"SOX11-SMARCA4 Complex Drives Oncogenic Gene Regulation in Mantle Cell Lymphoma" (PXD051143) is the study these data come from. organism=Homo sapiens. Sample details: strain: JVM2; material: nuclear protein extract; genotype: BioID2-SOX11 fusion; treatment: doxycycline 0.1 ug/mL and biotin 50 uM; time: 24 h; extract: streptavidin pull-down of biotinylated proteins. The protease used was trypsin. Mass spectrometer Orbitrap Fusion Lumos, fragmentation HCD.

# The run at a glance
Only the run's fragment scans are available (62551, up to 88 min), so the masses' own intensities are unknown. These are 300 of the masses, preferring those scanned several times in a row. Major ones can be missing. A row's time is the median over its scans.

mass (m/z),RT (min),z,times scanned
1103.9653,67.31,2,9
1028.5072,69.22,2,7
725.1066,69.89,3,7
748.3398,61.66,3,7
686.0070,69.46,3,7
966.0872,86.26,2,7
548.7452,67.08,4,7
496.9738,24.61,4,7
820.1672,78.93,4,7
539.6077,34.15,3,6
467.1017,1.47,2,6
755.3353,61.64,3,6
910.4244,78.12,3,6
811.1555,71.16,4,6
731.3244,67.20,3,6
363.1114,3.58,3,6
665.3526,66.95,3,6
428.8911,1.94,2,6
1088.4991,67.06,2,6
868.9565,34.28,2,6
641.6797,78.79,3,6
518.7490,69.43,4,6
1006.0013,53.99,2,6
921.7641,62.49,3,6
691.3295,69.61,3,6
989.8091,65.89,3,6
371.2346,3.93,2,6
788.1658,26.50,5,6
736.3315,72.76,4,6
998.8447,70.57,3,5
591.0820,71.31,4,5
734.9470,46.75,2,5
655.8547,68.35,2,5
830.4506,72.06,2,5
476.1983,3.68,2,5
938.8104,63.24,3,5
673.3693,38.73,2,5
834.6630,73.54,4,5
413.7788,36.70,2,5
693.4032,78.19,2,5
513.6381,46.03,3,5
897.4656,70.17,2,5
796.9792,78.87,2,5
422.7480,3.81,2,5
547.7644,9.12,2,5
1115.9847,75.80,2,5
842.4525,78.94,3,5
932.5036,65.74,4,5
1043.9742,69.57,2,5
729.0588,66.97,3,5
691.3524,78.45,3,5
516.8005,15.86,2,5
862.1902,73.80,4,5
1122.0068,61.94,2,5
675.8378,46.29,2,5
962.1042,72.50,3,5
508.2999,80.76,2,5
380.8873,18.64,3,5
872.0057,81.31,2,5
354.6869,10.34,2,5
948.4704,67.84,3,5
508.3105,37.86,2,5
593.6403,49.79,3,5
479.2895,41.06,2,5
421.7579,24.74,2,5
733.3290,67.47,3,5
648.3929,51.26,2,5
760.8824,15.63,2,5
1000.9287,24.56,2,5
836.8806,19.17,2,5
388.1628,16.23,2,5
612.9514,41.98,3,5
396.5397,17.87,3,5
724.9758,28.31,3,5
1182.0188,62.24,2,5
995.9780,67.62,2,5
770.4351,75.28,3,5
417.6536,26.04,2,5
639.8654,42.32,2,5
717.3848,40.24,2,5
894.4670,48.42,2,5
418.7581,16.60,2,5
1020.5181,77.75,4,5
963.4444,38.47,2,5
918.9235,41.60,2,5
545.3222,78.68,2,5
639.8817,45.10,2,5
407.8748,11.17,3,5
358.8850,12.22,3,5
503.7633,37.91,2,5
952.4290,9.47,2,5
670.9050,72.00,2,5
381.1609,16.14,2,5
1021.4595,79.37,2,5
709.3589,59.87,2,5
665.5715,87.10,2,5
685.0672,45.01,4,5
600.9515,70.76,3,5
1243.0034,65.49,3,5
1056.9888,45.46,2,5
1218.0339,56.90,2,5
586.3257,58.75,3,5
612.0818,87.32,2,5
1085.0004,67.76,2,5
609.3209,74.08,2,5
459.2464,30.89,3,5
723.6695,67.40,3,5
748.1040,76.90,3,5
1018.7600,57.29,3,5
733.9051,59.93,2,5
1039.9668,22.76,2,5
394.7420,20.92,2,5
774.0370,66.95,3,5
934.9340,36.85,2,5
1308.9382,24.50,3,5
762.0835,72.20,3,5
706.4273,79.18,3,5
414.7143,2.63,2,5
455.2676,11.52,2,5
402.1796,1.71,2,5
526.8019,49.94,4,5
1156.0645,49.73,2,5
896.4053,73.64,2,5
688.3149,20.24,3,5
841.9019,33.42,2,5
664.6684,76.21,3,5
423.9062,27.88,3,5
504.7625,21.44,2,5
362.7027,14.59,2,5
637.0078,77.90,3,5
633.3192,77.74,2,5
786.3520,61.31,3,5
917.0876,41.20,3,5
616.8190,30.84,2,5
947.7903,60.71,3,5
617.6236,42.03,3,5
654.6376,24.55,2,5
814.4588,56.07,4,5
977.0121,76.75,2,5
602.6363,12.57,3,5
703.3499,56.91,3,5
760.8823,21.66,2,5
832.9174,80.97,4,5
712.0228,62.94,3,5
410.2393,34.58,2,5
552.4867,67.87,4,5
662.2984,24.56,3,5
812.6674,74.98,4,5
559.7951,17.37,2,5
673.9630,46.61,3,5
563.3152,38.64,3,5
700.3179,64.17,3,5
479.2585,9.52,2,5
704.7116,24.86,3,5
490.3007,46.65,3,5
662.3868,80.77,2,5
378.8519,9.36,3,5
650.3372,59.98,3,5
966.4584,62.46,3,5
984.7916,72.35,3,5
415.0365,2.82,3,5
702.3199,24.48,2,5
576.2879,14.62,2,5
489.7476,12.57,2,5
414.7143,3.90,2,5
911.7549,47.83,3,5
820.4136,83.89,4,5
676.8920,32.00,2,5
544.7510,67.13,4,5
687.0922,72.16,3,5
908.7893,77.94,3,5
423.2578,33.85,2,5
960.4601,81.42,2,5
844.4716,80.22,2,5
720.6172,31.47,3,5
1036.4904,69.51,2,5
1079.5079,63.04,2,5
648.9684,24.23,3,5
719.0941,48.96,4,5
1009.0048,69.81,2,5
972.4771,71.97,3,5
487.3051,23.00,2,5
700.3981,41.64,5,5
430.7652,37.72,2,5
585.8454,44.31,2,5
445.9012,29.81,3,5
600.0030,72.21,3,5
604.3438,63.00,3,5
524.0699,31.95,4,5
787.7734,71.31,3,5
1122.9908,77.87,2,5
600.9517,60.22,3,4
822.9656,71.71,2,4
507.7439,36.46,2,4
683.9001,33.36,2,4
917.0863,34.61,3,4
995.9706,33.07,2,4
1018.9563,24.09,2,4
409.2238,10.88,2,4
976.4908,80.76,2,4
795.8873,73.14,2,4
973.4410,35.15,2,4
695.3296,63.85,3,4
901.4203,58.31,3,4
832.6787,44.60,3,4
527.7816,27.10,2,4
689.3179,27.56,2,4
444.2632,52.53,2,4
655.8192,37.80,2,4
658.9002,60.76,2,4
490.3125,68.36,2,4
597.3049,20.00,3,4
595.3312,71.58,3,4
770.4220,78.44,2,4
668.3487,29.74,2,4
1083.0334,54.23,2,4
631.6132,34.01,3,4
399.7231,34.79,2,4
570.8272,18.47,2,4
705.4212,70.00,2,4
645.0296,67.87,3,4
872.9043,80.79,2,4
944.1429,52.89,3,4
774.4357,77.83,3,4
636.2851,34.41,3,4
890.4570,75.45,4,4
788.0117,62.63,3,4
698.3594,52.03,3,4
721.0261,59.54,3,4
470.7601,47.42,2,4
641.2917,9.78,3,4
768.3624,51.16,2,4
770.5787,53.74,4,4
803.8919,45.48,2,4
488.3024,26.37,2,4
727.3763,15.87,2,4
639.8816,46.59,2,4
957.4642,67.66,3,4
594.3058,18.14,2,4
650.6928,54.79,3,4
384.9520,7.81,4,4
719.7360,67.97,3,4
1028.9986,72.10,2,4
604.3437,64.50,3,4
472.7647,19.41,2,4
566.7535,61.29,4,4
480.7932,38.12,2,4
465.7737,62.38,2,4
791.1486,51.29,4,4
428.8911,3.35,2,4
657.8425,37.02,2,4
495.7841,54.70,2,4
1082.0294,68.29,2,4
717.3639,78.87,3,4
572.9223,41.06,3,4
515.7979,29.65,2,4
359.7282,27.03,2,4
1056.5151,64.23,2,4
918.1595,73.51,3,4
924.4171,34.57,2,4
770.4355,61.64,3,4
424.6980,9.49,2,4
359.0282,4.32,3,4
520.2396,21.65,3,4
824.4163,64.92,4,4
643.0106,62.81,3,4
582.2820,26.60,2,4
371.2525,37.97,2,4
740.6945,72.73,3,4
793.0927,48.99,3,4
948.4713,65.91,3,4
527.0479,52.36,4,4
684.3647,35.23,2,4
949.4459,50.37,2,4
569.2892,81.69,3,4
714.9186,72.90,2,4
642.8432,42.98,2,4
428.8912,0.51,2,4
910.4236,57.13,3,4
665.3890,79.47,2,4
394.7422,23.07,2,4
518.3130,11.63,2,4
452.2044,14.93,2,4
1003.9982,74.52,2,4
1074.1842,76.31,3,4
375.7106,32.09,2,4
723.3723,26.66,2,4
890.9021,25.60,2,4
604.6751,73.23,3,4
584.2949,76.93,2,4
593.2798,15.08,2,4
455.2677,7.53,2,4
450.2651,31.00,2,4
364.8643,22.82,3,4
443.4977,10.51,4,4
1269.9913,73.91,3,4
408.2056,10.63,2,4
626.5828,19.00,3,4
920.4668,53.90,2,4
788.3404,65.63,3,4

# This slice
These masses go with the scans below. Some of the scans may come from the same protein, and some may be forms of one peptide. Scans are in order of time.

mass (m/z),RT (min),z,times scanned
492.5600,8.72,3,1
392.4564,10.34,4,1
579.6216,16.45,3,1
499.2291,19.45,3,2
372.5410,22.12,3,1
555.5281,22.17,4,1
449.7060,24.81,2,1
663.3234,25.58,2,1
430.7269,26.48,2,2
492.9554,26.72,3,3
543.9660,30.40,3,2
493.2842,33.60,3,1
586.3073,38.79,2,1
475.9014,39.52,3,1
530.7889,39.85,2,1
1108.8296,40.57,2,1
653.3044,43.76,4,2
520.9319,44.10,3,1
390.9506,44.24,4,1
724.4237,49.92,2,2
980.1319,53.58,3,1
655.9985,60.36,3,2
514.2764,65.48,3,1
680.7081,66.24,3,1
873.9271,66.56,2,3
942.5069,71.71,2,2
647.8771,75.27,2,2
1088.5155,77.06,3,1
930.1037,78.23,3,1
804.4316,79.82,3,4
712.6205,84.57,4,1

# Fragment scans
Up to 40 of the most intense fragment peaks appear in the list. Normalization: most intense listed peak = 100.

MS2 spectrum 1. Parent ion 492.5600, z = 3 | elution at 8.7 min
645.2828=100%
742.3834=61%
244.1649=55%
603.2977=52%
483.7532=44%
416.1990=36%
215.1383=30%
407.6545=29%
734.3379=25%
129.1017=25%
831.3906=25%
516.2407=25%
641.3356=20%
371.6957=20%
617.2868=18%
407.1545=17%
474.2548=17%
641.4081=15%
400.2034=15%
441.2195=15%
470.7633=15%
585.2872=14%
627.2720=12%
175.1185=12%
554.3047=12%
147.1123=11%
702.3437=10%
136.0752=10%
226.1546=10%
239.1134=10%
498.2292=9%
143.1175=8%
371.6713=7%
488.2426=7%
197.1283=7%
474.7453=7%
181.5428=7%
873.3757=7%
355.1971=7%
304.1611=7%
Candidate: ERTEEPMETEPK
ID confidence: 0.99
From: Chromodomain-helicase-DNA-binding protein 4 (CHD4, Q14839)
Assignments: 129.1017 -> y1-H2O, 147.1123 -> y1, 226.1546 -> y2-H2O, 244.1649 -> y2, 355.1971 -> y3-H2O, 371.6713 -> b6^2+, 416.1990 -> y7^2+, 474.2548 -> y4, 488.2426 -> a4, 498.2292 -> b4-H2O, 516.2407 -> b4, 585.2872 -> y5-H2O, 603.2977 -> y5, 617.2868 -> a5, 627.2720 -> b5-H2O, 645.2828 -> b5, 734.3379 -> y6, 831.3906 -> y7, 873.3757 -> b7

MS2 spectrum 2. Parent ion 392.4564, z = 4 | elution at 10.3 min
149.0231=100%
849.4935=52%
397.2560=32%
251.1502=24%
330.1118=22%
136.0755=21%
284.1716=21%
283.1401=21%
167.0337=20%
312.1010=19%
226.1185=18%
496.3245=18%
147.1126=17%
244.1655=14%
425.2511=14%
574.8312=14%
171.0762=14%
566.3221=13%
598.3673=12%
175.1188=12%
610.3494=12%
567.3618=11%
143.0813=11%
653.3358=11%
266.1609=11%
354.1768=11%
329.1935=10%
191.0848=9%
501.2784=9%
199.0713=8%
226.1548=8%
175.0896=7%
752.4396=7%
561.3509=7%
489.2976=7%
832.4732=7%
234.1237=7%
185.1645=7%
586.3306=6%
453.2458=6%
Candidate: ESMAGNKPANAVLHK
ID confidence: 0.99
From: Chromodomain-helicase-DNA-binding protein 4 (CHD4, Q14839)
Assignments: 147.1126 -> y1, 199.0713 -> b2-H2O, 266.1609 -> y2-H2O, 283.1401 -> int. PAN, 284.1716 -> y2, 330.1118 -> b3-H2O, 354.1768 -> int. PANA, 397.2560 -> y3, 425.2511 -> y8^2+, 453.2458 -> int. PANAV, 489.2976 -> y9^2+, 496.3245 -> y4, 566.3221 -> y11-NH3^2+, 567.3618 -> y5, 574.8312 -> y11^2+, 610.3494 -> y12^2+, 752.4396 -> y7, 832.4732 -> y8-NH3, 849.4935 -> y8

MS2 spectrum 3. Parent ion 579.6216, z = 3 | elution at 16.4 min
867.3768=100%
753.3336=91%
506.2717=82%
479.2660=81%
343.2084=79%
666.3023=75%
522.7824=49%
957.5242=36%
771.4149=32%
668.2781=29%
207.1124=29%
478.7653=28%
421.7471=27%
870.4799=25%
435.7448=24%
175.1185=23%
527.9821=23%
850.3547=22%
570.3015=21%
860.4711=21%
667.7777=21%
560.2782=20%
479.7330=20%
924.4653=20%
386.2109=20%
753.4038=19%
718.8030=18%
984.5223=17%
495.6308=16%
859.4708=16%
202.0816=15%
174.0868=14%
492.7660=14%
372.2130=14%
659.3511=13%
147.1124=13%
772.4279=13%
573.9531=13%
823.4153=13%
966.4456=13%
Candidate: LKGHTSFVNSC(cam)YPAR
ID confidence: 0.99
From: U5 small nuclear ribonucleoprotein 40 kDa protein (SNRNP40, Q96DI7)
Assignments: 174.0868 -> int. NS-CO, 175.1185 -> y1, 202.0816 -> int. NS, 343.2084 -> y3, 386.2109 -> b7^2+, 435.7448 -> b8^2+, 492.7660 -> b9^2+, 506.2717 -> y4, 666.3023 -> y5, 753.3336 -> y6, 753.4038 -> b7-H2O, 771.4149 -> b7, 850.3547 -> y7-NH3, 867.3768 -> y7, 870.4799 -> b8, 966.4456 -> y8, 984.5223 -> b9

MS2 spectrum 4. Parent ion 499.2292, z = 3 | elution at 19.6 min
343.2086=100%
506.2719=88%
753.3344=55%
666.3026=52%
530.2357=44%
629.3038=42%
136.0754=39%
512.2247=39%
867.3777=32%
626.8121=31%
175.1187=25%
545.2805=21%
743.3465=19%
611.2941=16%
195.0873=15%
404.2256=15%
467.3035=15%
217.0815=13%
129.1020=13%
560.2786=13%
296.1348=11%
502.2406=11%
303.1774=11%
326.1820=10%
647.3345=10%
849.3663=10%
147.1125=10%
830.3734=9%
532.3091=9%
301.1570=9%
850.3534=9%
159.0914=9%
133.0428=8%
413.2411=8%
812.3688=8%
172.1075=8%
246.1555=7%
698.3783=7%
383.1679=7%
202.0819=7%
Relative to scan 3, this peptide measures about 241.18 Da lighter. The peaks in common include that scan's y1, y3, y4, y5, y6 and y7. Shifted by that mass: scan 3's b7 to 530.2357 (b5 here), b8 to 629.3038 (b6 here), b9 to 743.3465 (b7 here).
Candidate: GHTSFVNSC(cam)YPAR
ID confidence: 0.99
From: U5 small nuclear ribonucleoprotein 40 kDa protein (SNRNP40, Q96DI7)
Assignments: 133.0428 -> immonium C(cam), 136.0754 -> immonium Y, 172.1075 -> y3^2+, 175.1187 -> y1, 195.0873 -> b2, 202.0819 -> int. NS, 246.1555 -> y2, 296.1348 -> b3, 326.1820 -> y3-NH3, 343.2086 -> y3, 383.1679 -> b4, 502.2406 -> a5, 506.2719 -> y4, 512.2247 -> b5-H2O, 530.2357 -> b5, 611.2941 -> b6-H2O, 629.3038 -> b6, 666.3026 -> y5, 743.3465 -> b7, 753.3344 -> y6, 812.3688 -> b8-H2O, 830.3734 -> b8, 849.3663 -> y7-H2O, 850.3534 -> y7-NH3, 867.3777 -> y7

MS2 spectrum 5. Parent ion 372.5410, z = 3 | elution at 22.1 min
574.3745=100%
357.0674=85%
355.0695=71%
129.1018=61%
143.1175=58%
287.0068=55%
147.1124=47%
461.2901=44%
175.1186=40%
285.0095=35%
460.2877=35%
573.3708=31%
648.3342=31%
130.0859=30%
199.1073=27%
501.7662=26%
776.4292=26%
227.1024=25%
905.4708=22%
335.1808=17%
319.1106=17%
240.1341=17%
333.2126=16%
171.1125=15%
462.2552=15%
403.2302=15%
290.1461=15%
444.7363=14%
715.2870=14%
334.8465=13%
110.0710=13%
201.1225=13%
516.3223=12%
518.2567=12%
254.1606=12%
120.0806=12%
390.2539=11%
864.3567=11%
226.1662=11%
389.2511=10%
Candidate: LPEKWESVK
ID confidence: 0.99
From: Ribosomal L1 domain-containing protein 1 (RSL1D1, O76021)
Assignments: 129.1018 -> y1-H2O, 130.0859 -> y1-NH3, 147.1124 -> y1, 333.2126 -> y3, 334.8465 -> y8^3+, 335.1808 -> y8^3+ iso1, 462.2552 -> y4, 501.7662 -> y8^2+, 648.3342 -> y5, 776.4292 -> y6, 905.4708 -> y7

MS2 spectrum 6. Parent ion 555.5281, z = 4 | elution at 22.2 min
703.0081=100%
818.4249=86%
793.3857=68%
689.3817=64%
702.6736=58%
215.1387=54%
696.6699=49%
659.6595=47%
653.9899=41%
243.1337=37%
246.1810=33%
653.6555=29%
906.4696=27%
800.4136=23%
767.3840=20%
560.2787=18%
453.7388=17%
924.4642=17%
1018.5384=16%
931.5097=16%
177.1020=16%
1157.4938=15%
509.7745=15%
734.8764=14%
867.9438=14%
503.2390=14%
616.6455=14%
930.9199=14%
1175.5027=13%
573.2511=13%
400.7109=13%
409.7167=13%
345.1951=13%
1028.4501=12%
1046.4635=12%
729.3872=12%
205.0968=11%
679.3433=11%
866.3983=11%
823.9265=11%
Candidate: IEENSLKEEESIEGEKEVK
ID confidence: 0.99
From: Chromodomain-helicase-DNA-binding protein 4 (CHD4, Q14839)
Assignments: 215.1387 -> a2, 243.1337 -> b2, 246.1810 -> y2, 345.1951 -> y6^2+, 400.7109 -> y7-H2O^2+, 409.7167 -> y7^2+, 509.7745 -> y9^2+, 573.2511 -> b5, 616.6455 -> y16^3+, 659.6595 -> y17^3+, 689.3817 -> y6, 702.6736 -> y18^3+, 703.0081 -> y18^3+ iso1, 767.3840 -> y13^2+, 800.4136 -> y7-H2O, 818.4249 -> y7, 823.9265 -> y14^2+, 924.4642 -> y16^2+, 931.5097 -> y8, 1018.5384 -> y9

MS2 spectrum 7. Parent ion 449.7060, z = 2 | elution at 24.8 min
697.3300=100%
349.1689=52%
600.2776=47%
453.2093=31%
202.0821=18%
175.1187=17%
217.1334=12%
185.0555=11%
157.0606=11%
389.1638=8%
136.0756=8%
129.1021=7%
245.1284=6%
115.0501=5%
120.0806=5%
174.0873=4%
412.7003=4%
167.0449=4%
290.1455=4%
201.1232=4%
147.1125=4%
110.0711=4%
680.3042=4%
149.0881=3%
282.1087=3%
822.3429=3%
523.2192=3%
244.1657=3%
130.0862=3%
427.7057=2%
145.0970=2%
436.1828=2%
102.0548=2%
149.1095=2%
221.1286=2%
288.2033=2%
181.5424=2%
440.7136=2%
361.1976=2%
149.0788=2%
Candidate: SNPFYDR
ID confidence: 0.99
From: Mediator of RNA polymerase II transcription subunit 6 (MED6, O75586)
Assignments: 120.0806 -> immonium F, 136.0756 -> immonium Y, 174.0873 -> a2, 175.1187 -> y1, 185.0555 -> b2-NH3, 202.0821 -> b2, 217.1334 -> int. PF-CO, 245.1284 -> int. PF, 282.1087 -> b3-NH3, 290.1455 -> y2, 349.1689 -> y5^2+, 436.1828 -> y3-NH3, 453.2093 -> y3, 523.2192 -> int. PFYD, 600.2776 -> y4, 680.3042 -> y5-NH3, 697.3300 -> y5

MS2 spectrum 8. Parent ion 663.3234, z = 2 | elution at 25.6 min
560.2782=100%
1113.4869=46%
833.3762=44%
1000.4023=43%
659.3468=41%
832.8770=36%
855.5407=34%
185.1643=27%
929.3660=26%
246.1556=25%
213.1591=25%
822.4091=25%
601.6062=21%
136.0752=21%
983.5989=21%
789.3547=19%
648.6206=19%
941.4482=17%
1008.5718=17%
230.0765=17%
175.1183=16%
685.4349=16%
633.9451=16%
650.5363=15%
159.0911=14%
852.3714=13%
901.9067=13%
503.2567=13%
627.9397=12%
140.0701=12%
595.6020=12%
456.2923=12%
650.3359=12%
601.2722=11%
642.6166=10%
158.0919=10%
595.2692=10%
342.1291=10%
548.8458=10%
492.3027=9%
Candidate: VILATENDYC(cam)K
ID confidence: 0.90
From: Zinc finger matrin-type protein 3 (ZMAT3, Q9HA38)
Assignments: 136.0752 -> immonium Y, 185.1643 -> a2, 213.1591 -> b2, 929.3660 -> y7, 1000.4023 -> y8, 1113.4869 -> y9

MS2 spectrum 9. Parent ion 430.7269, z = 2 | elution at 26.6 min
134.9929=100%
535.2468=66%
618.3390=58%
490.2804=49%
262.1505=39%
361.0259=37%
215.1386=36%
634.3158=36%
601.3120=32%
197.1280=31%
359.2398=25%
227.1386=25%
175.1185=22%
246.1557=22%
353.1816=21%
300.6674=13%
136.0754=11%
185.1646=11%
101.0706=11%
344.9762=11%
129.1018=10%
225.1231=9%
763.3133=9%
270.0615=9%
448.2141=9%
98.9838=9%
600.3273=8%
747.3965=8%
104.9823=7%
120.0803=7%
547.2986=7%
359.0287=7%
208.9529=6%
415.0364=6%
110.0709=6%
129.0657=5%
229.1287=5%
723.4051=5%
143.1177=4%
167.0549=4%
Candidate: (ac)-ALVSADSR
ID confidence: 0.99
From: SAGA-associated factor 29 (SGF29, Q96ES7)
Assignments: 175.1185 -> y1, 227.1386 -> b2, 262.1505 -> y2, 448.2141 -> y4, 535.2468 -> y5, 634.3158 -> y6, 747.3965 -> y7

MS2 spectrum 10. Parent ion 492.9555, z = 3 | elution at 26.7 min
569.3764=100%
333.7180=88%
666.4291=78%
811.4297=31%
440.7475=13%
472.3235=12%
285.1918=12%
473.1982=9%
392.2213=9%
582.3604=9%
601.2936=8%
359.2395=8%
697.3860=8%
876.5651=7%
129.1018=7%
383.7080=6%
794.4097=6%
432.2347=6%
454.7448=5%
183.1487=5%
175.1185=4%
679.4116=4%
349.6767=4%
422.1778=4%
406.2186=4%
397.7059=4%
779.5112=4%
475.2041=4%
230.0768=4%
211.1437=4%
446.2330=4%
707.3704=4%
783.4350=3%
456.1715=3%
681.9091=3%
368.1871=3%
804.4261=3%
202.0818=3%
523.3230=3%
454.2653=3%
Candidate: NDKDKPLPPLLAR
ID confidence: 0.99
From: Chromodomain-helicase-DNA-binding protein 4 (CHD4, Q14839)
Assignments: 175.1185 -> y1, 183.1487 -> int. PL-CO, 202.0818 -> a2, 211.1437 -> int. PL, 230.0768 -> b2, 285.1918 -> y5^2+, 333.7180 -> y6^2+, 349.6767 -> b6^2+, 359.2395 -> y3, 397.7059 -> b7-NH3^2+, 406.2186 -> b7^2+, 446.2330 -> b8-NH3^2+, 454.2653 -> int. DKPL, 454.7448 -> b8^2+, 456.1715 -> b4-NH3, 472.3235 -> y4, 473.1982 -> b4, 569.3764 -> y5, 601.2936 -> b5, 666.4291 -> y6, 681.9091 -> y12^2+, 779.5112 -> y7, 783.4350 -> a7, 794.4097 -> b7-NH3, 811.4297 -> b7, 876.5651 -> y8

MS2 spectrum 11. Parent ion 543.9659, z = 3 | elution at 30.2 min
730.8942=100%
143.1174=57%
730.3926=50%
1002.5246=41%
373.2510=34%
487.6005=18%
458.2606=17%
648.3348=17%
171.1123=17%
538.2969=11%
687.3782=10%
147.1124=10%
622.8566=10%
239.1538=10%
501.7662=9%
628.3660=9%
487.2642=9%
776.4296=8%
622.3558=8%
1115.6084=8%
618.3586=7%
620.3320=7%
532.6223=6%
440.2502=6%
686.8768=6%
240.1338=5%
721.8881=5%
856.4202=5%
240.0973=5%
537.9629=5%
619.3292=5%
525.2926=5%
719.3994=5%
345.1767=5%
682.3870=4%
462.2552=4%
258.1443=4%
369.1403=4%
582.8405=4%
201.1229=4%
Against scan 5, this peptide measures about 514.27 Da heavier. The peaks in common include that scan's y1, y4, y5, y6 and y8^2+.
Candidate: GLSEKLPEKWESVK
ID confidence: 0.99
From: Ribosomal L1 domain-containing protein 1 (RSL1D1, O76021)
Assignments: 143.1174 -> a2, 147.1124 -> y1, 171.1123 -> b2, 201.1229 -> int. LS, 240.1338 -> b3-H2O, 258.1443 -> b3, 345.1767 -> int. SEK, 458.2606 -> int. LSEK, 462.2552 -> y4, 487.2642 -> y12^3+, 501.7662 -> y8^2+, 537.9629 -> parent-H2O^3+, 622.3558 -> y10^2+, 622.8566 -> y10^2+ iso1, 628.3660 -> b6, 648.3348 -> y5, 686.8768 -> y11^2+, 687.3782 -> y11^2+ iso1, 730.3926 -> y12^2+, 776.4296 -> y6, 1002.5246 -> y8, 1115.6084 -> y9

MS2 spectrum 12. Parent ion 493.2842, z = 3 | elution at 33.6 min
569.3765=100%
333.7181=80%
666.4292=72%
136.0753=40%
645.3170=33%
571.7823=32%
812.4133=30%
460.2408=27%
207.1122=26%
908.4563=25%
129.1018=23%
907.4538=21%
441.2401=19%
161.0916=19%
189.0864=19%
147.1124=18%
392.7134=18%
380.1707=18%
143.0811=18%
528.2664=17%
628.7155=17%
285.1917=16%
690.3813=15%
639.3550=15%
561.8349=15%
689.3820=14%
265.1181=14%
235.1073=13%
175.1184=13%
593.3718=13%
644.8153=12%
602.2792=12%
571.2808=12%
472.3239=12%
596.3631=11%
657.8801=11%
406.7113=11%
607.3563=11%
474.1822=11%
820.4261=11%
Compared with scan 10, the neutral mass is about 0.99 Da heavier. The peaks in common include that scan's y1, y4, y5, y5^2+, y6 and y6^2+. Moved by the same mass, divided by the ion's charge: that scan's b4 to 474.1822, b5 to 602.2792, b7 to 812.4133, b7^2+ to 406.7113.
Candidate: N(deam)DKDKPLPPLLAR
ID confidence: 0.95
From: Chromodomain-helicase-DNA-binding protein 4 (CHD4, Q14839)
Assignments: 175.1184 -> y1, 285.1917 -> y5^2+, 333.7181 -> y6^2+, 406.7113 -> b7^2+, 472.3239 -> y4, 474.1822 -> b4, 569.3765 -> y5, 602.2792 -> b5, 666.4292 -> y6, 812.4133 -> b7

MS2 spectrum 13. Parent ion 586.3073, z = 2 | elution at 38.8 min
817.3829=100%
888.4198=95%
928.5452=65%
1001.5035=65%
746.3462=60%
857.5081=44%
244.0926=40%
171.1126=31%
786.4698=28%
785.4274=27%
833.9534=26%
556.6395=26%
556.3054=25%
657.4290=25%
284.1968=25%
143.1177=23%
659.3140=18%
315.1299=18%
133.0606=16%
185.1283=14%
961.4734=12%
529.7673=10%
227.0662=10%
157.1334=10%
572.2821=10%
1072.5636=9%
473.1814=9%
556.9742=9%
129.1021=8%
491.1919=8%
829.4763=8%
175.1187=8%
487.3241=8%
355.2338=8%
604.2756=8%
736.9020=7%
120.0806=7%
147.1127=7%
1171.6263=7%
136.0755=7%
Candidate: AVLAASSSYFR
ID confidence: 0.99
From: Nucleus accumbens-associated protein 1 (NACC1, Q96RE7)
Assignments: 120.0806 -> immonium F, 136.0755 -> immonium Y, 143.1177 -> a2, 157.1334 -> int. LA-CO, 171.1126 -> b2, 175.1187 -> y1, 185.1283 -> int. LA, 284.1968 -> b3, 355.2338 -> b4, 572.2821 -> y4, 659.3140 -> y5, 746.3462 -> y6, 817.3829 -> y7, 888.4198 -> y8, 1001.5035 -> y9

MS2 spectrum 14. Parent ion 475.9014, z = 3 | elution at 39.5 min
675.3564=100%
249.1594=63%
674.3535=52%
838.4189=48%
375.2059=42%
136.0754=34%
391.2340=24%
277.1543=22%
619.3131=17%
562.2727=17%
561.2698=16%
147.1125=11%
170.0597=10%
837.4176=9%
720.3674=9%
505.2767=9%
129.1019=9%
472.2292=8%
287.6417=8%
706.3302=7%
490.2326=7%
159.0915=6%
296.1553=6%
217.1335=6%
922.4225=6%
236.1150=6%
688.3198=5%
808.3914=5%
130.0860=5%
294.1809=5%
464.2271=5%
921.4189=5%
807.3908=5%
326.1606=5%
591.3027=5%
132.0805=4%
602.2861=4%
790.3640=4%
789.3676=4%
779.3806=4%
Candidate: WREFSTNNPFK
ID confidence: 0.99
From: Chromodomain-helicase-DNA-binding protein 4 (CHD4, Q14839)
Assignments: 129.1019 -> y1-H2O, 130.0860 -> y1-NH3, 147.1125 -> y1, 159.0915 -> immonium W, 277.1543 -> y2-NH3, 294.1809 -> y2, 326.1606 -> b2-NH3, 391.2340 -> y3, 472.2292 -> b3, 505.2767 -> y4, 619.3131 -> y5, 688.3198 -> b5-H2O, 706.3302 -> b5, 720.3674 -> y6, 789.3676 -> b6-H2O, 790.3640 -> b6-H2O iso1, 921.4189 -> b7
Likely co-fragmented peptide: LYLADPMK/2 at m/z 475.75, with 375.2059 -> y3, 490.2326 -> y4, 561.2698 -> y5, 674.3535 -> y6, 837.4176 -> y7

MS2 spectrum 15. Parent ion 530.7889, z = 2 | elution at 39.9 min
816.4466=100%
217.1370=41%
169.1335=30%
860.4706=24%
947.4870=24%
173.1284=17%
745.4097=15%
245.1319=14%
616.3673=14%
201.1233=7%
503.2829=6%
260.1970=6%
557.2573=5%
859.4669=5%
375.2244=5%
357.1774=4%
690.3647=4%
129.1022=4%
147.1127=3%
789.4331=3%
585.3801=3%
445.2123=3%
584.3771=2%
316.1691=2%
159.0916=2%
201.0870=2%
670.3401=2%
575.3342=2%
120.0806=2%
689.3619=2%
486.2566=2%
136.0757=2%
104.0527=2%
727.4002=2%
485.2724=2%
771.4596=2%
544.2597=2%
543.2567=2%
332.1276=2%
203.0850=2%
Candidate: LMAEIQDLK
ID confidence: 0.99
From: THO complex subunit 5 (THOC5, Q13769)
Assignments: 104.0527 -> immonium M, 129.1022 -> y1-H2O, 147.1127 -> y1, 201.0870 -> int. AE, 203.0850 -> int. MA, 217.1370 -> a2, 245.1319 -> b2, 260.1970 -> y2, 316.1691 -> b3, 332.1276 -> int. MAE, 357.1774 -> int. IQD, 375.2244 -> y3, 445.2123 -> b4, 485.2724 -> y4-H2O, 486.2566 -> y4-NH3, 503.2829 -> y4, 616.3673 -> y5, 727.4002 -> y6-H2O, 745.4097 -> y6, 816.4466 -> y7, 947.4870 -> y8

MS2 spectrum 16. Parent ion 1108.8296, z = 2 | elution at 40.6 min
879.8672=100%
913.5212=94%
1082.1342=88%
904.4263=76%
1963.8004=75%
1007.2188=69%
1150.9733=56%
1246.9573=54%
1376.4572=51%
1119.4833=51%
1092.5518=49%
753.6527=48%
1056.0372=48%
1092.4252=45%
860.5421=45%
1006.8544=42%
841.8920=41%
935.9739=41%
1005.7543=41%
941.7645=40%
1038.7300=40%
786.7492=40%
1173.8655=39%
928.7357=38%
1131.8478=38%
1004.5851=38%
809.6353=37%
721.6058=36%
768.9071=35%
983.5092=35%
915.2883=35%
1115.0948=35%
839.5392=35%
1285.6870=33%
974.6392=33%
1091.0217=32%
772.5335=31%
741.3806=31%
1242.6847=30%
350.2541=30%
Candidate: unassigned

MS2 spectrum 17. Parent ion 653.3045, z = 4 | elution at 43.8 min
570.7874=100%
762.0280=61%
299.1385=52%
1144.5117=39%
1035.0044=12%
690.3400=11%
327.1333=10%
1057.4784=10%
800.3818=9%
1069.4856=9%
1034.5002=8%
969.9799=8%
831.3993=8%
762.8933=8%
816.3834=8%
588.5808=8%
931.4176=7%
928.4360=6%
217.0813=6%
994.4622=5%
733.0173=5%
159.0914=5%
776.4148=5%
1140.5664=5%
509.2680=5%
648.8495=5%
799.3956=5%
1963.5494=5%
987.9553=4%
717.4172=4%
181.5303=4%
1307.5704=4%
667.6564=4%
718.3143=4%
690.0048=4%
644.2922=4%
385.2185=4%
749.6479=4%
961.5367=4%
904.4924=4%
Candidate: YYSEEAEVDLRDPGRDYELYK
ID confidence: 0.90
From: THO complex subunit 5 (THOC5, Q13769)
Assignments: 217.0813 -> int. SE, 299.1385 -> a2, 327.1333 -> b2, 385.2185 -> int. DLR, 570.7874 -> y9^2+, 690.0048 -> y17^3+, 718.3143 -> int. PGRDYE, 733.0173 -> y18^3+, 762.0280 -> y19^3+, 762.8933 -> y12^2+, 816.3834 -> y20^3+, 969.9799 -> y16^2+, 1034.5002 -> y17^2+, 1035.0044 -> y17^2+ iso1, 1140.5664 -> y9

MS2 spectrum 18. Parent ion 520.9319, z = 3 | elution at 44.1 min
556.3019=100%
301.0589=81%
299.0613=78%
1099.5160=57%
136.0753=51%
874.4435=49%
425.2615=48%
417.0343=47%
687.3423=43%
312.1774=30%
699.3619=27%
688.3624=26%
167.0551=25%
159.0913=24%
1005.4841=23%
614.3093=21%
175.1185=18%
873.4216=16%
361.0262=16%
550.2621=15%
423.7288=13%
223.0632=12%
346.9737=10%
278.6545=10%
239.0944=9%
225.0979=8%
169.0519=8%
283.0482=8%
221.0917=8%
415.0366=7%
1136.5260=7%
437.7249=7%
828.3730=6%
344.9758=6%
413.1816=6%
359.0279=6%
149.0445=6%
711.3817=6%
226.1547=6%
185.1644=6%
Candidate: YGIKPEWMMIHR
ID confidence: 0.99
From: Chromodomain-helicase-DNA-binding protein 4 (CHD4, Q14839) (or a close relative)
Assignments: 136.0753 -> immonium Y, 159.0913 -> immonium W, 175.1185 -> y1, 221.0917 -> b2, 226.1547 -> int. KP, 278.6545 -> y4^2+, 312.1774 -> y2, 413.1816 -> int. PEW, 425.2615 -> y3, 437.7249 -> b7^2+, 550.2621 -> y8^2+, 556.3019 -> y4, 614.3093 -> y9^2+, 687.3423 -> y5, 688.3624 -> b6, 699.3619 -> y11^2+, 873.4216 -> y6, 874.4435 -> b7, 1005.4841 -> b8, 1099.5160 -> y8, 1136.5260 -> b9

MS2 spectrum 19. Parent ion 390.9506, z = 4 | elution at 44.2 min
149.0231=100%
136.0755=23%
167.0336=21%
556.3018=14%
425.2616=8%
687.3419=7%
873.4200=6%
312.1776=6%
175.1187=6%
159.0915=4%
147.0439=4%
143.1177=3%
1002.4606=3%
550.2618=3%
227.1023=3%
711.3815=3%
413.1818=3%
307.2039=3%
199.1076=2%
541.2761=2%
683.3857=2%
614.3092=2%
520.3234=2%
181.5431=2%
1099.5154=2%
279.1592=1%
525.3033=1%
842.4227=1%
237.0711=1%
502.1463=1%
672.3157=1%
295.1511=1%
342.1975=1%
Same neutral mass as scan 18, at another charge and at about the same time. Recurring here: scan 18's y2, y3, y4, y5, y6, y8, y8^2+ and y9^2+.
Candidate: YGIKPEWMMIHR
ID confidence: 0.99
From: Chromodomain-helicase-DNA-binding protein 4 (CHD4, Q14839) (or a close relative)
Assignments: 136.0755 -> immonium Y, 159.0915 -> immonium W, 175.1187 -> y1, 295.1511 -> y2-NH3, 312.1776 -> y2, 413.1818 -> int. PEW, 425.2616 -> y3, 541.2761 -> int. KPEW, 550.2618 -> y8^2+, 556.3018 -> y4, 614.3092 -> y9^2+, 687.3419 -> y5, 873.4200 -> y6, 1002.4606 -> y7, 1099.5154 -> y8

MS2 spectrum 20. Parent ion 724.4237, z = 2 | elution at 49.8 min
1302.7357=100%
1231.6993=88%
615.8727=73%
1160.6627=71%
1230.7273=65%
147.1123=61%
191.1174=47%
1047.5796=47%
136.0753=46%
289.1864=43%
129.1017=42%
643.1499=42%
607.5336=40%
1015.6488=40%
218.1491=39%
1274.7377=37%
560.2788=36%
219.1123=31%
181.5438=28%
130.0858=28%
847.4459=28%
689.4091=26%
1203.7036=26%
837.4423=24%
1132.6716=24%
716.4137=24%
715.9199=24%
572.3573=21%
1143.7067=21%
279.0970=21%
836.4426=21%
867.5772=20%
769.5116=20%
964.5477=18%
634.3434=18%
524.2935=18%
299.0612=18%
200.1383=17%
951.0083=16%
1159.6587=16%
Candidate: AFSQFVRPLIAAK
ID confidence: 0.99
From: Chromodomain-helicase-DNA-binding protein 4 (CHD4, Q14839)
Assignments: 129.1017 -> y1-H2O, 130.0858 -> y1-NH3, 147.1123 -> y1, 191.1174 -> a2, 200.1383 -> y2-H2O, 218.1491 -> y2, 219.1123 -> b2, 289.1864 -> y3, 836.4426 -> b7, 867.5772 -> y8, 1159.6587 -> b10

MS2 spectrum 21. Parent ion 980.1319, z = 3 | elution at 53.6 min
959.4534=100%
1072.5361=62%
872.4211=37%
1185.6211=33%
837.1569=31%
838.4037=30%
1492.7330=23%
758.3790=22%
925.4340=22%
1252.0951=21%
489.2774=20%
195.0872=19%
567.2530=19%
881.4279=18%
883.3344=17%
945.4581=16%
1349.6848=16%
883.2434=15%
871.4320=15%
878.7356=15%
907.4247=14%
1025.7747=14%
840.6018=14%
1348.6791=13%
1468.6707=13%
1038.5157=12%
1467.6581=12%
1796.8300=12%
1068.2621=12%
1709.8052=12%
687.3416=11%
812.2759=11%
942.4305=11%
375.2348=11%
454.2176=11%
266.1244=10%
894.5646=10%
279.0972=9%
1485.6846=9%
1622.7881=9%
Candidate: GHADSVTGLSLSSEGSYLLSNAM(cam)DNTVR
ID confidence: 0.35
From: U5 small nuclear ribonucleoprotein 40 kDa protein (SNRNP40, Q96DI7), if the peptide is right
Assignments: 195.0872 -> b2, 266.1244 -> b3, 375.2348 -> y3, 454.2176 -> b10-H2O^2+, 489.2774 -> y4, 567.2530 -> b6, 838.4037 -> b9, 872.4211 -> b18-H2O^2+, 881.4279 -> b18^2+, 907.4247 -> y16^2+, 925.4340 -> b10, 942.4305 -> y17-NH3^2+, 1038.5157 -> b11, 1467.6581 -> b16-H2O, 1468.6707 -> b16-H2O iso1, 1485.6846 -> b16, 1796.8300 -> y16-NH3

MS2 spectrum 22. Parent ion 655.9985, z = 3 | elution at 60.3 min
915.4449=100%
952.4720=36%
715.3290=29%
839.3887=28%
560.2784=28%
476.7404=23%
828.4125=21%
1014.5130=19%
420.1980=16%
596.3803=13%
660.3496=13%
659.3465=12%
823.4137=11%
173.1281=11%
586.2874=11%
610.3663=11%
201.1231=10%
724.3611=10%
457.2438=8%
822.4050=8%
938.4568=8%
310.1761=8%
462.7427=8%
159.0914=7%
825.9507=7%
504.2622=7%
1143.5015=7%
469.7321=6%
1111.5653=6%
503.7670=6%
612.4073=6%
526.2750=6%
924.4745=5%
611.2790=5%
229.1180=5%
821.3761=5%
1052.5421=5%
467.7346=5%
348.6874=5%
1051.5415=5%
Candidate: SKHEEIDLVSLEEFYK
ID confidence: 0.99
From: THO complex subunit 5 (THOC5, Q13769)
Assignments: 173.1281 -> int. SL-CO, 201.1231 -> int. SL, 229.1180 -> int. ID, 310.1761 -> y2, 420.1980 -> b7^2+, 457.2438 -> y3, 467.7346 -> b8-H2O^2+, 476.7404 -> b8^2+, 526.2750 -> b9^2+, 586.2874 -> y4, 611.2790 -> b5, 715.3290 -> y5, 724.3611 -> b6, 821.3761 -> b7-H2O, 828.4125 -> y6, 839.3887 -> b7, 915.4449 -> y7, 924.4745 -> a8, 952.4720 -> b8, 1014.5130 -> y8, 1051.5415 -> b9, 1052.5421 -> b9 iso1

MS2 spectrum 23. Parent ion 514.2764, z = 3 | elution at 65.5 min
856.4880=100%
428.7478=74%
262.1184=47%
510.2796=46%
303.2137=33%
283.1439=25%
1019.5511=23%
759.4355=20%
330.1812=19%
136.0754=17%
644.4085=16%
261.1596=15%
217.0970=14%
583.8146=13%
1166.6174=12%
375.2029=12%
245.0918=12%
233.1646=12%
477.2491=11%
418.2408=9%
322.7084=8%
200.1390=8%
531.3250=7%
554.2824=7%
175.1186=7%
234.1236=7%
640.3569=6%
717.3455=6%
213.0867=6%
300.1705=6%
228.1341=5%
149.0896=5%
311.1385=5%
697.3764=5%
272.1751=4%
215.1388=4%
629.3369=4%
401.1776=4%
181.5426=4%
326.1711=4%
Candidate: FNIFYPDLIDKR
ID confidence: 0.99
From: Splicing factor Cactin (CACTIN, Q8WUQ7)
Assignments: 136.0754 -> immonium Y, 175.1186 -> y1, 200.1390 -> int. NI-CO, 213.0867 -> int. PD, 228.1341 -> int. NI, 233.1646 -> int. IF-CO, 234.1236 -> a2, 245.0918 -> b2-NH3, 261.1596 -> int. IF, 262.1184 -> b2, 283.1439 -> int. FY-CO, 303.2137 -> y2, 311.1385 -> int. FY, 322.7084 -> y5^2+, 326.1711 -> int. PDL, 375.2029 -> b3, 418.2408 -> y3, 428.7478 -> y7^2+, 510.2796 -> y8^2+, 531.3250 -> y4, 554.2824 -> int. PDLID, 583.8146 -> y9^2+, 640.3569 -> y10^2+, 644.4085 -> y5, 697.3764 -> y11^2+, 759.4355 -> y6, 856.4880 -> y7, 1019.5511 -> y8, 1166.6174 -> y9

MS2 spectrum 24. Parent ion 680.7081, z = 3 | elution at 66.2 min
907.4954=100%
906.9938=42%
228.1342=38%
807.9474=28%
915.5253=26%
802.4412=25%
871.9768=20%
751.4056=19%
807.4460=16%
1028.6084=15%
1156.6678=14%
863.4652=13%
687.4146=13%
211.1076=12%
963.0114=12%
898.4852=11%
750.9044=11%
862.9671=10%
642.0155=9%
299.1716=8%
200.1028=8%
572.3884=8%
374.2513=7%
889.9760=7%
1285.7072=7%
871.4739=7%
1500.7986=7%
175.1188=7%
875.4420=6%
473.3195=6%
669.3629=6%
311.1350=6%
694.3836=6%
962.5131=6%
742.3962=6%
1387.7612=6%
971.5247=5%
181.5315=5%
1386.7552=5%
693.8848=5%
Candidate: VQAQLNTEQLLDDVVAKR
ID confidence: 0.99
From: UAP56-interacting factor (FYTTD1, Q96QD9)
Assignments: 175.1188 -> y1, 200.1028 -> int. QA, 211.1076 -> b2-NH3, 228.1342 -> b2, 299.1716 -> b3, 374.2513 -> y3, 473.3195 -> y4, 572.3884 -> y5, 687.4146 -> y6, 693.8848 -> y12^2+, 694.3836 -> y12^2+ iso1, 742.3962 -> y13-NH3^2+, 750.9044 -> y13^2+, 751.4056 -> y13^2+ iso1, 802.4412 -> y7, 807.4460 -> y14^2+, 807.9474 -> y14^2+ iso1, 862.9671 -> y15-NH3^2+, 863.4652 -> y15-NH3^2+ iso1, 871.4739 -> y15^2+, 906.9938 -> y16^2+, 915.5253 -> y8, 962.5131 -> y17-NH3^2+, 963.0114 -> y17-NH3^2+ iso1, 1028.6084 -> y9, 1156.6678 -> y10, 1285.7072 -> y11, 1386.7552 -> y12, 1387.7612 -> y12 iso1, 1500.7986 -> y13

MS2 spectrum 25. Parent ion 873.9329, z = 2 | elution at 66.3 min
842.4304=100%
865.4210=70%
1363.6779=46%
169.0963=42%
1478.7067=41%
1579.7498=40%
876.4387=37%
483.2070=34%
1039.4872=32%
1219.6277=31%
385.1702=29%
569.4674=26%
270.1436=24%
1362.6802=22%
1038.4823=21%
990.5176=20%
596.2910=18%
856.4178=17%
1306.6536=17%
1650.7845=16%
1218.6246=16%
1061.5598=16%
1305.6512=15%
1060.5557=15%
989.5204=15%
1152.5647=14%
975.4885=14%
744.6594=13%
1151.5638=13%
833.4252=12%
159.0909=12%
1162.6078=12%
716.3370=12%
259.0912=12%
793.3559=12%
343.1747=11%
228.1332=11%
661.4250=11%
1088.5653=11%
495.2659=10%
Candidate: (pyro)-QLEELLSDM(ox)KADVTR
ID confidence: 0.60
From: Chromodomain-helicase-DNA-binding protein 4 (CHD4, Q14839) (or a close relative), if the peptide is right
Assignments: 483.2070 -> b4, 596.2910 -> b5, 865.4210 -> parent-NH3^2+, 1038.4823 -> y9, 1151.5638 -> y10, 1152.5647 -> y10 iso1

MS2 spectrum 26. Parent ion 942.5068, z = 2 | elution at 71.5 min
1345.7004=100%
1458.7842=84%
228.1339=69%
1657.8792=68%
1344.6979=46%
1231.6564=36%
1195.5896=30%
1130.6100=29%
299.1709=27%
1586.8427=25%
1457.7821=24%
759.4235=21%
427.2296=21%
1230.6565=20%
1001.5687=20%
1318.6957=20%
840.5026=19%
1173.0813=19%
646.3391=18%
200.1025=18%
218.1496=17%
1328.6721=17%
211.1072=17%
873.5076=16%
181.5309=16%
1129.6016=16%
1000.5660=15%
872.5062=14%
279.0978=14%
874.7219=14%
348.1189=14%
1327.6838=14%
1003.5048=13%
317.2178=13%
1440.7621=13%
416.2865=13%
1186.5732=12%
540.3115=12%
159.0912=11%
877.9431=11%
Against scan 24, the neutral mass is about 156.10 Da lighter. Recurring here: scan 24's b2 and b3. Shifted by that mass: scan 24's y3 to 218.1496 (y2 here), y4 to 317.2178 (y3 here), y5 to 416.2865 (y4 here), y7 to 646.3391 (y6 here), y8 to 759.4235 (y7 here).
Candidate: VQAQLNTEQLLDDVVAK
ID confidence: 0.99
From: UAP56-interacting factor (FYTTD1, Q96QD9)
Assignments: 211.1072 -> b2-NH3, 218.1496 -> y2, 228.1339 -> b2, 299.1709 -> b3, 317.2178 -> y3, 416.2865 -> y4, 427.2296 -> b4, 540.3115 -> b5, 646.3391 -> y6, 759.4235 -> y7, 872.5062 -> y8, 1000.5660 -> y9, 1129.6016 -> y10, 1230.6565 -> y11, 1344.6979 -> y12, 1440.7621 -> y13-NH3, 1457.7821 -> y13

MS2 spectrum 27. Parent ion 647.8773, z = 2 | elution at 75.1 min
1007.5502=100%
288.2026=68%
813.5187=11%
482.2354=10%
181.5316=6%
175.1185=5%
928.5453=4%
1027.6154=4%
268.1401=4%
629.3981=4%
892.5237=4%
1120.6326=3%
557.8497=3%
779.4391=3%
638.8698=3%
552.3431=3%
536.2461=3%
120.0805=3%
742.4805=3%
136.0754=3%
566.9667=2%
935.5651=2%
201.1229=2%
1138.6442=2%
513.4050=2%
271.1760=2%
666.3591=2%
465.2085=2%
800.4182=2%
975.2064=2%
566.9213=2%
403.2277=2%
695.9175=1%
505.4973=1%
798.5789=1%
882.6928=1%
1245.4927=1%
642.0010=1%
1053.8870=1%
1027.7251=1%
Candidate: (pyro)-QRVDALLLDLR
ID confidence: 0.99
From: Mediator of RNA polymerase II transcription subunit 6 (MED6, O75586)
Assignments: 175.1185 -> y1, 268.1401 -> b2, 271.1760 -> y2-NH3, 288.2026 -> y2, 403.2277 -> y3, 465.2085 -> b4-NH3, 482.2354 -> b4, 536.2461 -> b5-NH3, 629.3981 -> y5, 638.8698 -> parent-H2O^2+, 666.3591 -> b6, 742.4805 -> y6, 779.4391 -> b7, 813.5187 -> y7, 892.5237 -> b8, 928.5453 -> y8, 1007.5502 -> b9, 1027.6154 -> y9, 1120.6326 -> b10

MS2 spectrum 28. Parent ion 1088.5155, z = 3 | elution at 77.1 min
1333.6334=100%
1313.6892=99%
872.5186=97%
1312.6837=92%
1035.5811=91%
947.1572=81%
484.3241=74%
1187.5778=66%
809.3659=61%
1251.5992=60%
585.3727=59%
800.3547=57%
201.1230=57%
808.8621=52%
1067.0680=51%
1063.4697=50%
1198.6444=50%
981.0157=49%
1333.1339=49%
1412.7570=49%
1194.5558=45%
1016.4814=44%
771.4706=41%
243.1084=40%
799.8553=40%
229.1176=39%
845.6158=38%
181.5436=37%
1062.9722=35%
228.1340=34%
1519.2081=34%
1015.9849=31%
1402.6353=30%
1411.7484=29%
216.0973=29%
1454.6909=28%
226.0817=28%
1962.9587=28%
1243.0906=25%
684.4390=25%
Candidate: no reliable match

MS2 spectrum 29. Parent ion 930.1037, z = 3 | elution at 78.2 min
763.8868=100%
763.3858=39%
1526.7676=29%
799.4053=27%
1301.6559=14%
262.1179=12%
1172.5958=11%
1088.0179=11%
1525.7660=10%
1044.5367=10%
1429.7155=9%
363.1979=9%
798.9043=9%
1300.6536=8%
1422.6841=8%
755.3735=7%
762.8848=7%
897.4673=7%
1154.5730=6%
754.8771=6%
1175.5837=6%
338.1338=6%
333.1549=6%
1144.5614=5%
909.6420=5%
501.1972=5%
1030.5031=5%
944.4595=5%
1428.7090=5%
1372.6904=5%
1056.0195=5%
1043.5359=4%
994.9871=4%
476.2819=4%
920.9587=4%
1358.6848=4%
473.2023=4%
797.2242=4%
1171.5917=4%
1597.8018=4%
Candidate: (pyro)-QPEYLDATGGTLHPYQM(ox)EGLNWLR
ID confidence: 0.90
From: Chromodomain-helicase-DNA-binding protein 4 (CHD4, Q14839)
Assignments: 338.1338 -> b3, 473.2023 -> a4, 501.1972 -> b4, 944.4595 -> y16^2+, 994.9871 -> y17^2+, 1030.5031 -> y18^2+, 1056.0195 -> y19-CH4SO^2+, 1088.0179 -> y19^2+, 1144.5614 -> y20^2+, 1358.6848 -> y11-CH4SO, 1422.6841 -> y11
Likely co-fragmented peptide: FNAPGAQQFC(cam)FLLSTR/2 at m/z 928.96, with 262.1179 -> b2, 333.1549 -> b3, 363.1979 -> y3, 476.2819 -> y4, 1043.5359 -> y8, 1171.5917 -> y9

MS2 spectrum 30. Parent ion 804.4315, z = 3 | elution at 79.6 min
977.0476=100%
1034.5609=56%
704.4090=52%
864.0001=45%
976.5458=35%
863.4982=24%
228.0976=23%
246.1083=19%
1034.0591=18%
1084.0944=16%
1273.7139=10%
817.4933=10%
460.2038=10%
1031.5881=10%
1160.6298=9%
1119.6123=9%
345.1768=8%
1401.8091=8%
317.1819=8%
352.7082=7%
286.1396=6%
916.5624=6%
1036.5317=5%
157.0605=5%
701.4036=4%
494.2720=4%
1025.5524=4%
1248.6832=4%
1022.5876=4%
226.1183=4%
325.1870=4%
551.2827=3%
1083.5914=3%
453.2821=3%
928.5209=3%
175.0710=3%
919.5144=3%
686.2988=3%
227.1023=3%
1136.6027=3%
Candidate: SSAVDPEPQVKLEDVLPLAFTR
ID confidence: 0.99
From: Heterochromatin protein 1-binding protein 3 (HP1BP3, Q5SSJ5)
Assignments: 157.0605 -> b2-H2O, 175.0710 -> b2, 226.1183 -> int. PQ, 227.1023 -> int. PE, 228.0976 -> b3-H2O, 246.1083 -> b3, 286.1396 -> int. AVD, 317.1819 -> a4, 325.1870 -> int. PQV, 345.1768 -> b4, 352.7082 -> y6^2+, 453.2821 -> int. PQVK, 460.2038 -> b5, 494.2720 -> y4, 551.2827 -> int. PEPQV, 686.2988 -> b7, 701.4036 -> y12^2+, 704.4090 -> y6, 817.4933 -> y7, 863.4982 -> y15^2+, 864.0001 -> y15^2+ iso1, 916.5624 -> y8, 919.5144 -> y16-NH3^2+, 976.5458 -> y17^2+, 1025.5524 -> y18-NH3^2+, 1031.5881 -> y9, 1034.0591 -> y18^2+, 1083.5914 -> y19^2+, 1160.6298 -> y10, 1273.7139 -> y11, 1401.8091 -> y12

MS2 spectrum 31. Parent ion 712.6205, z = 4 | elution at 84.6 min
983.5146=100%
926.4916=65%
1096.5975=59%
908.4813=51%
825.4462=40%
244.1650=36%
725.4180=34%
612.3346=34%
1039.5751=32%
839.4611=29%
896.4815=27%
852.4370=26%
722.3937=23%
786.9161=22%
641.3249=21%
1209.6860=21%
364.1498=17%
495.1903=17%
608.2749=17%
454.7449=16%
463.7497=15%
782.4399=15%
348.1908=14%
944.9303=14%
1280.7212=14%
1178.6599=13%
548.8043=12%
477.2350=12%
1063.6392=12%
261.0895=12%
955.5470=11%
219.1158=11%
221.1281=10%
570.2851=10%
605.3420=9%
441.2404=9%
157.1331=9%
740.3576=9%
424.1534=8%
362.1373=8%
Candidate: not identified

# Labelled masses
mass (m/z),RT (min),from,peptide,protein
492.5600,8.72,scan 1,ERTEEPMETEPK,CHD4
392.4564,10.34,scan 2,ESMAGNKPANAVLHK,CHD4
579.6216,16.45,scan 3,LKGHTSFVNSC(cam)YPAR,SNRNP40
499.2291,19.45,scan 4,GHTSFVNSC(cam)YPAR,SNRNP40
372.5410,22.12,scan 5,LPEKWESVK,RSL1D1
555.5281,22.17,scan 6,IEENSLKEEESIEGEKEVK,CHD4
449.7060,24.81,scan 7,SNPFYDR,MED6
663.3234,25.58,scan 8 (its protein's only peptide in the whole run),VILATENDYC(cam)K,ZMAT3 (rests on one peptide)
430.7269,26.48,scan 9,(ac)-ALVSADSR,SGF29
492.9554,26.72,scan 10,NDKDKPLPPLLAR,CHD4
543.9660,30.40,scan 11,GLSEKLPEKWESVK,RSL1D1
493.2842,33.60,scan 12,N(deam)DKDKPLPPLLAR,CHD4
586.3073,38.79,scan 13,AVLAASSSYFR,NACC1
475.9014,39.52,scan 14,WREFSTNNPFK,CHD4
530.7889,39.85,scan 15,LMAEIQDLK,THOC5
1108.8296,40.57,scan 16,unknown,-
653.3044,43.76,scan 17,YYSEEAEVDLRDPGRDYELYK,THOC5
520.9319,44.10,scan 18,YGIKPEWMMIHR,CHD4 (or a close relative)
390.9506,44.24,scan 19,YGIKPEWMMIHR,CHD4 (or a close relative)
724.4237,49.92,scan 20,AFSQFVRPLIAAK,CHD4
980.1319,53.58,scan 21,GHADSVTGLSLSSEGSYLLSNAM(cam)DNTVR (only a guess),"SNRNP40, if the peptide is right"
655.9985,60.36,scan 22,SKHEEIDLVSLEEFYK,THOC5
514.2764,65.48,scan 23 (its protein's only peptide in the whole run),FNIFYPDLIDKR,CACTIN (rests on one peptide)
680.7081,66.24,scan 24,VQAQLNTEQLLDDVVAKR,FYTTD1
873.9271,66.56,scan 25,(pyro)-QLEELLSDM(ox)KADVTR (uncertain),"CHD4 (or a close relative), if the peptide is right"
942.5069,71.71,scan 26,VQAQLNTEQLLDDVVAK,FYTTD1
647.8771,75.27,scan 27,(pyro)-QRVDALLLDLR,MED6
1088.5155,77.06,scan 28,unknown,-
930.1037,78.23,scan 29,(pyro)-QPEYLDATGGTLHPYQM(ox)EGLNWLR,CHD4
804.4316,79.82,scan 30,SSAVDPEPQVKLEDVLPLAFTR,HP1BP3
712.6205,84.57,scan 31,unknown,-

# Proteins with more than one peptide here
- Scans 1, 2, 6, 10, 12, 14, 18, 19, 20 and 29: 8 peptides of Chromodomain-helicase-DNA-binding protein 4 (CHD4, Q14839). These scans cover residues 180-192, 209-219, 615-626, 715-738, 1394-1406, 1566-1584, 1625-1636 and 1838-1852 of its 1912 residues. 1 of the peptides could also come from a close relative. Scan 25 may belong here too.
- Scans 3 and 4: 2 peptides of U5 small nuclear ribonucleoprotein 40 kDa protein (SNRNP40, Q96DI7). These scans cover residues 147-161 of its 357 residues. Scan 21 may belong here too.
- Scans 5 and 11: 2 peptides of Ribosomal L1 domain-containing protein 1 (RSL1D1, O76021). These scans cover residues 236-249 of its 490 residues.
- Scans 7 and 27: 2 peptides of Mediator of RNA polymerase II transcription subunit 6 (MED6, O75586). These scans cover residues 37-43 and 175-185 of its 246 residues.
- Scans 15, 17 and 22: 3 peptides of THO complex subunit 5 (THOC5, Q13769). These scans cover residues 36-56, 65-73 and 152-167 of its 683 residues.
- Scans 24 and 26: 2 peptides of UAP56-interacting factor (FYTTD1, Q96QD9). These scans cover residues 199-216 of its 318 residues.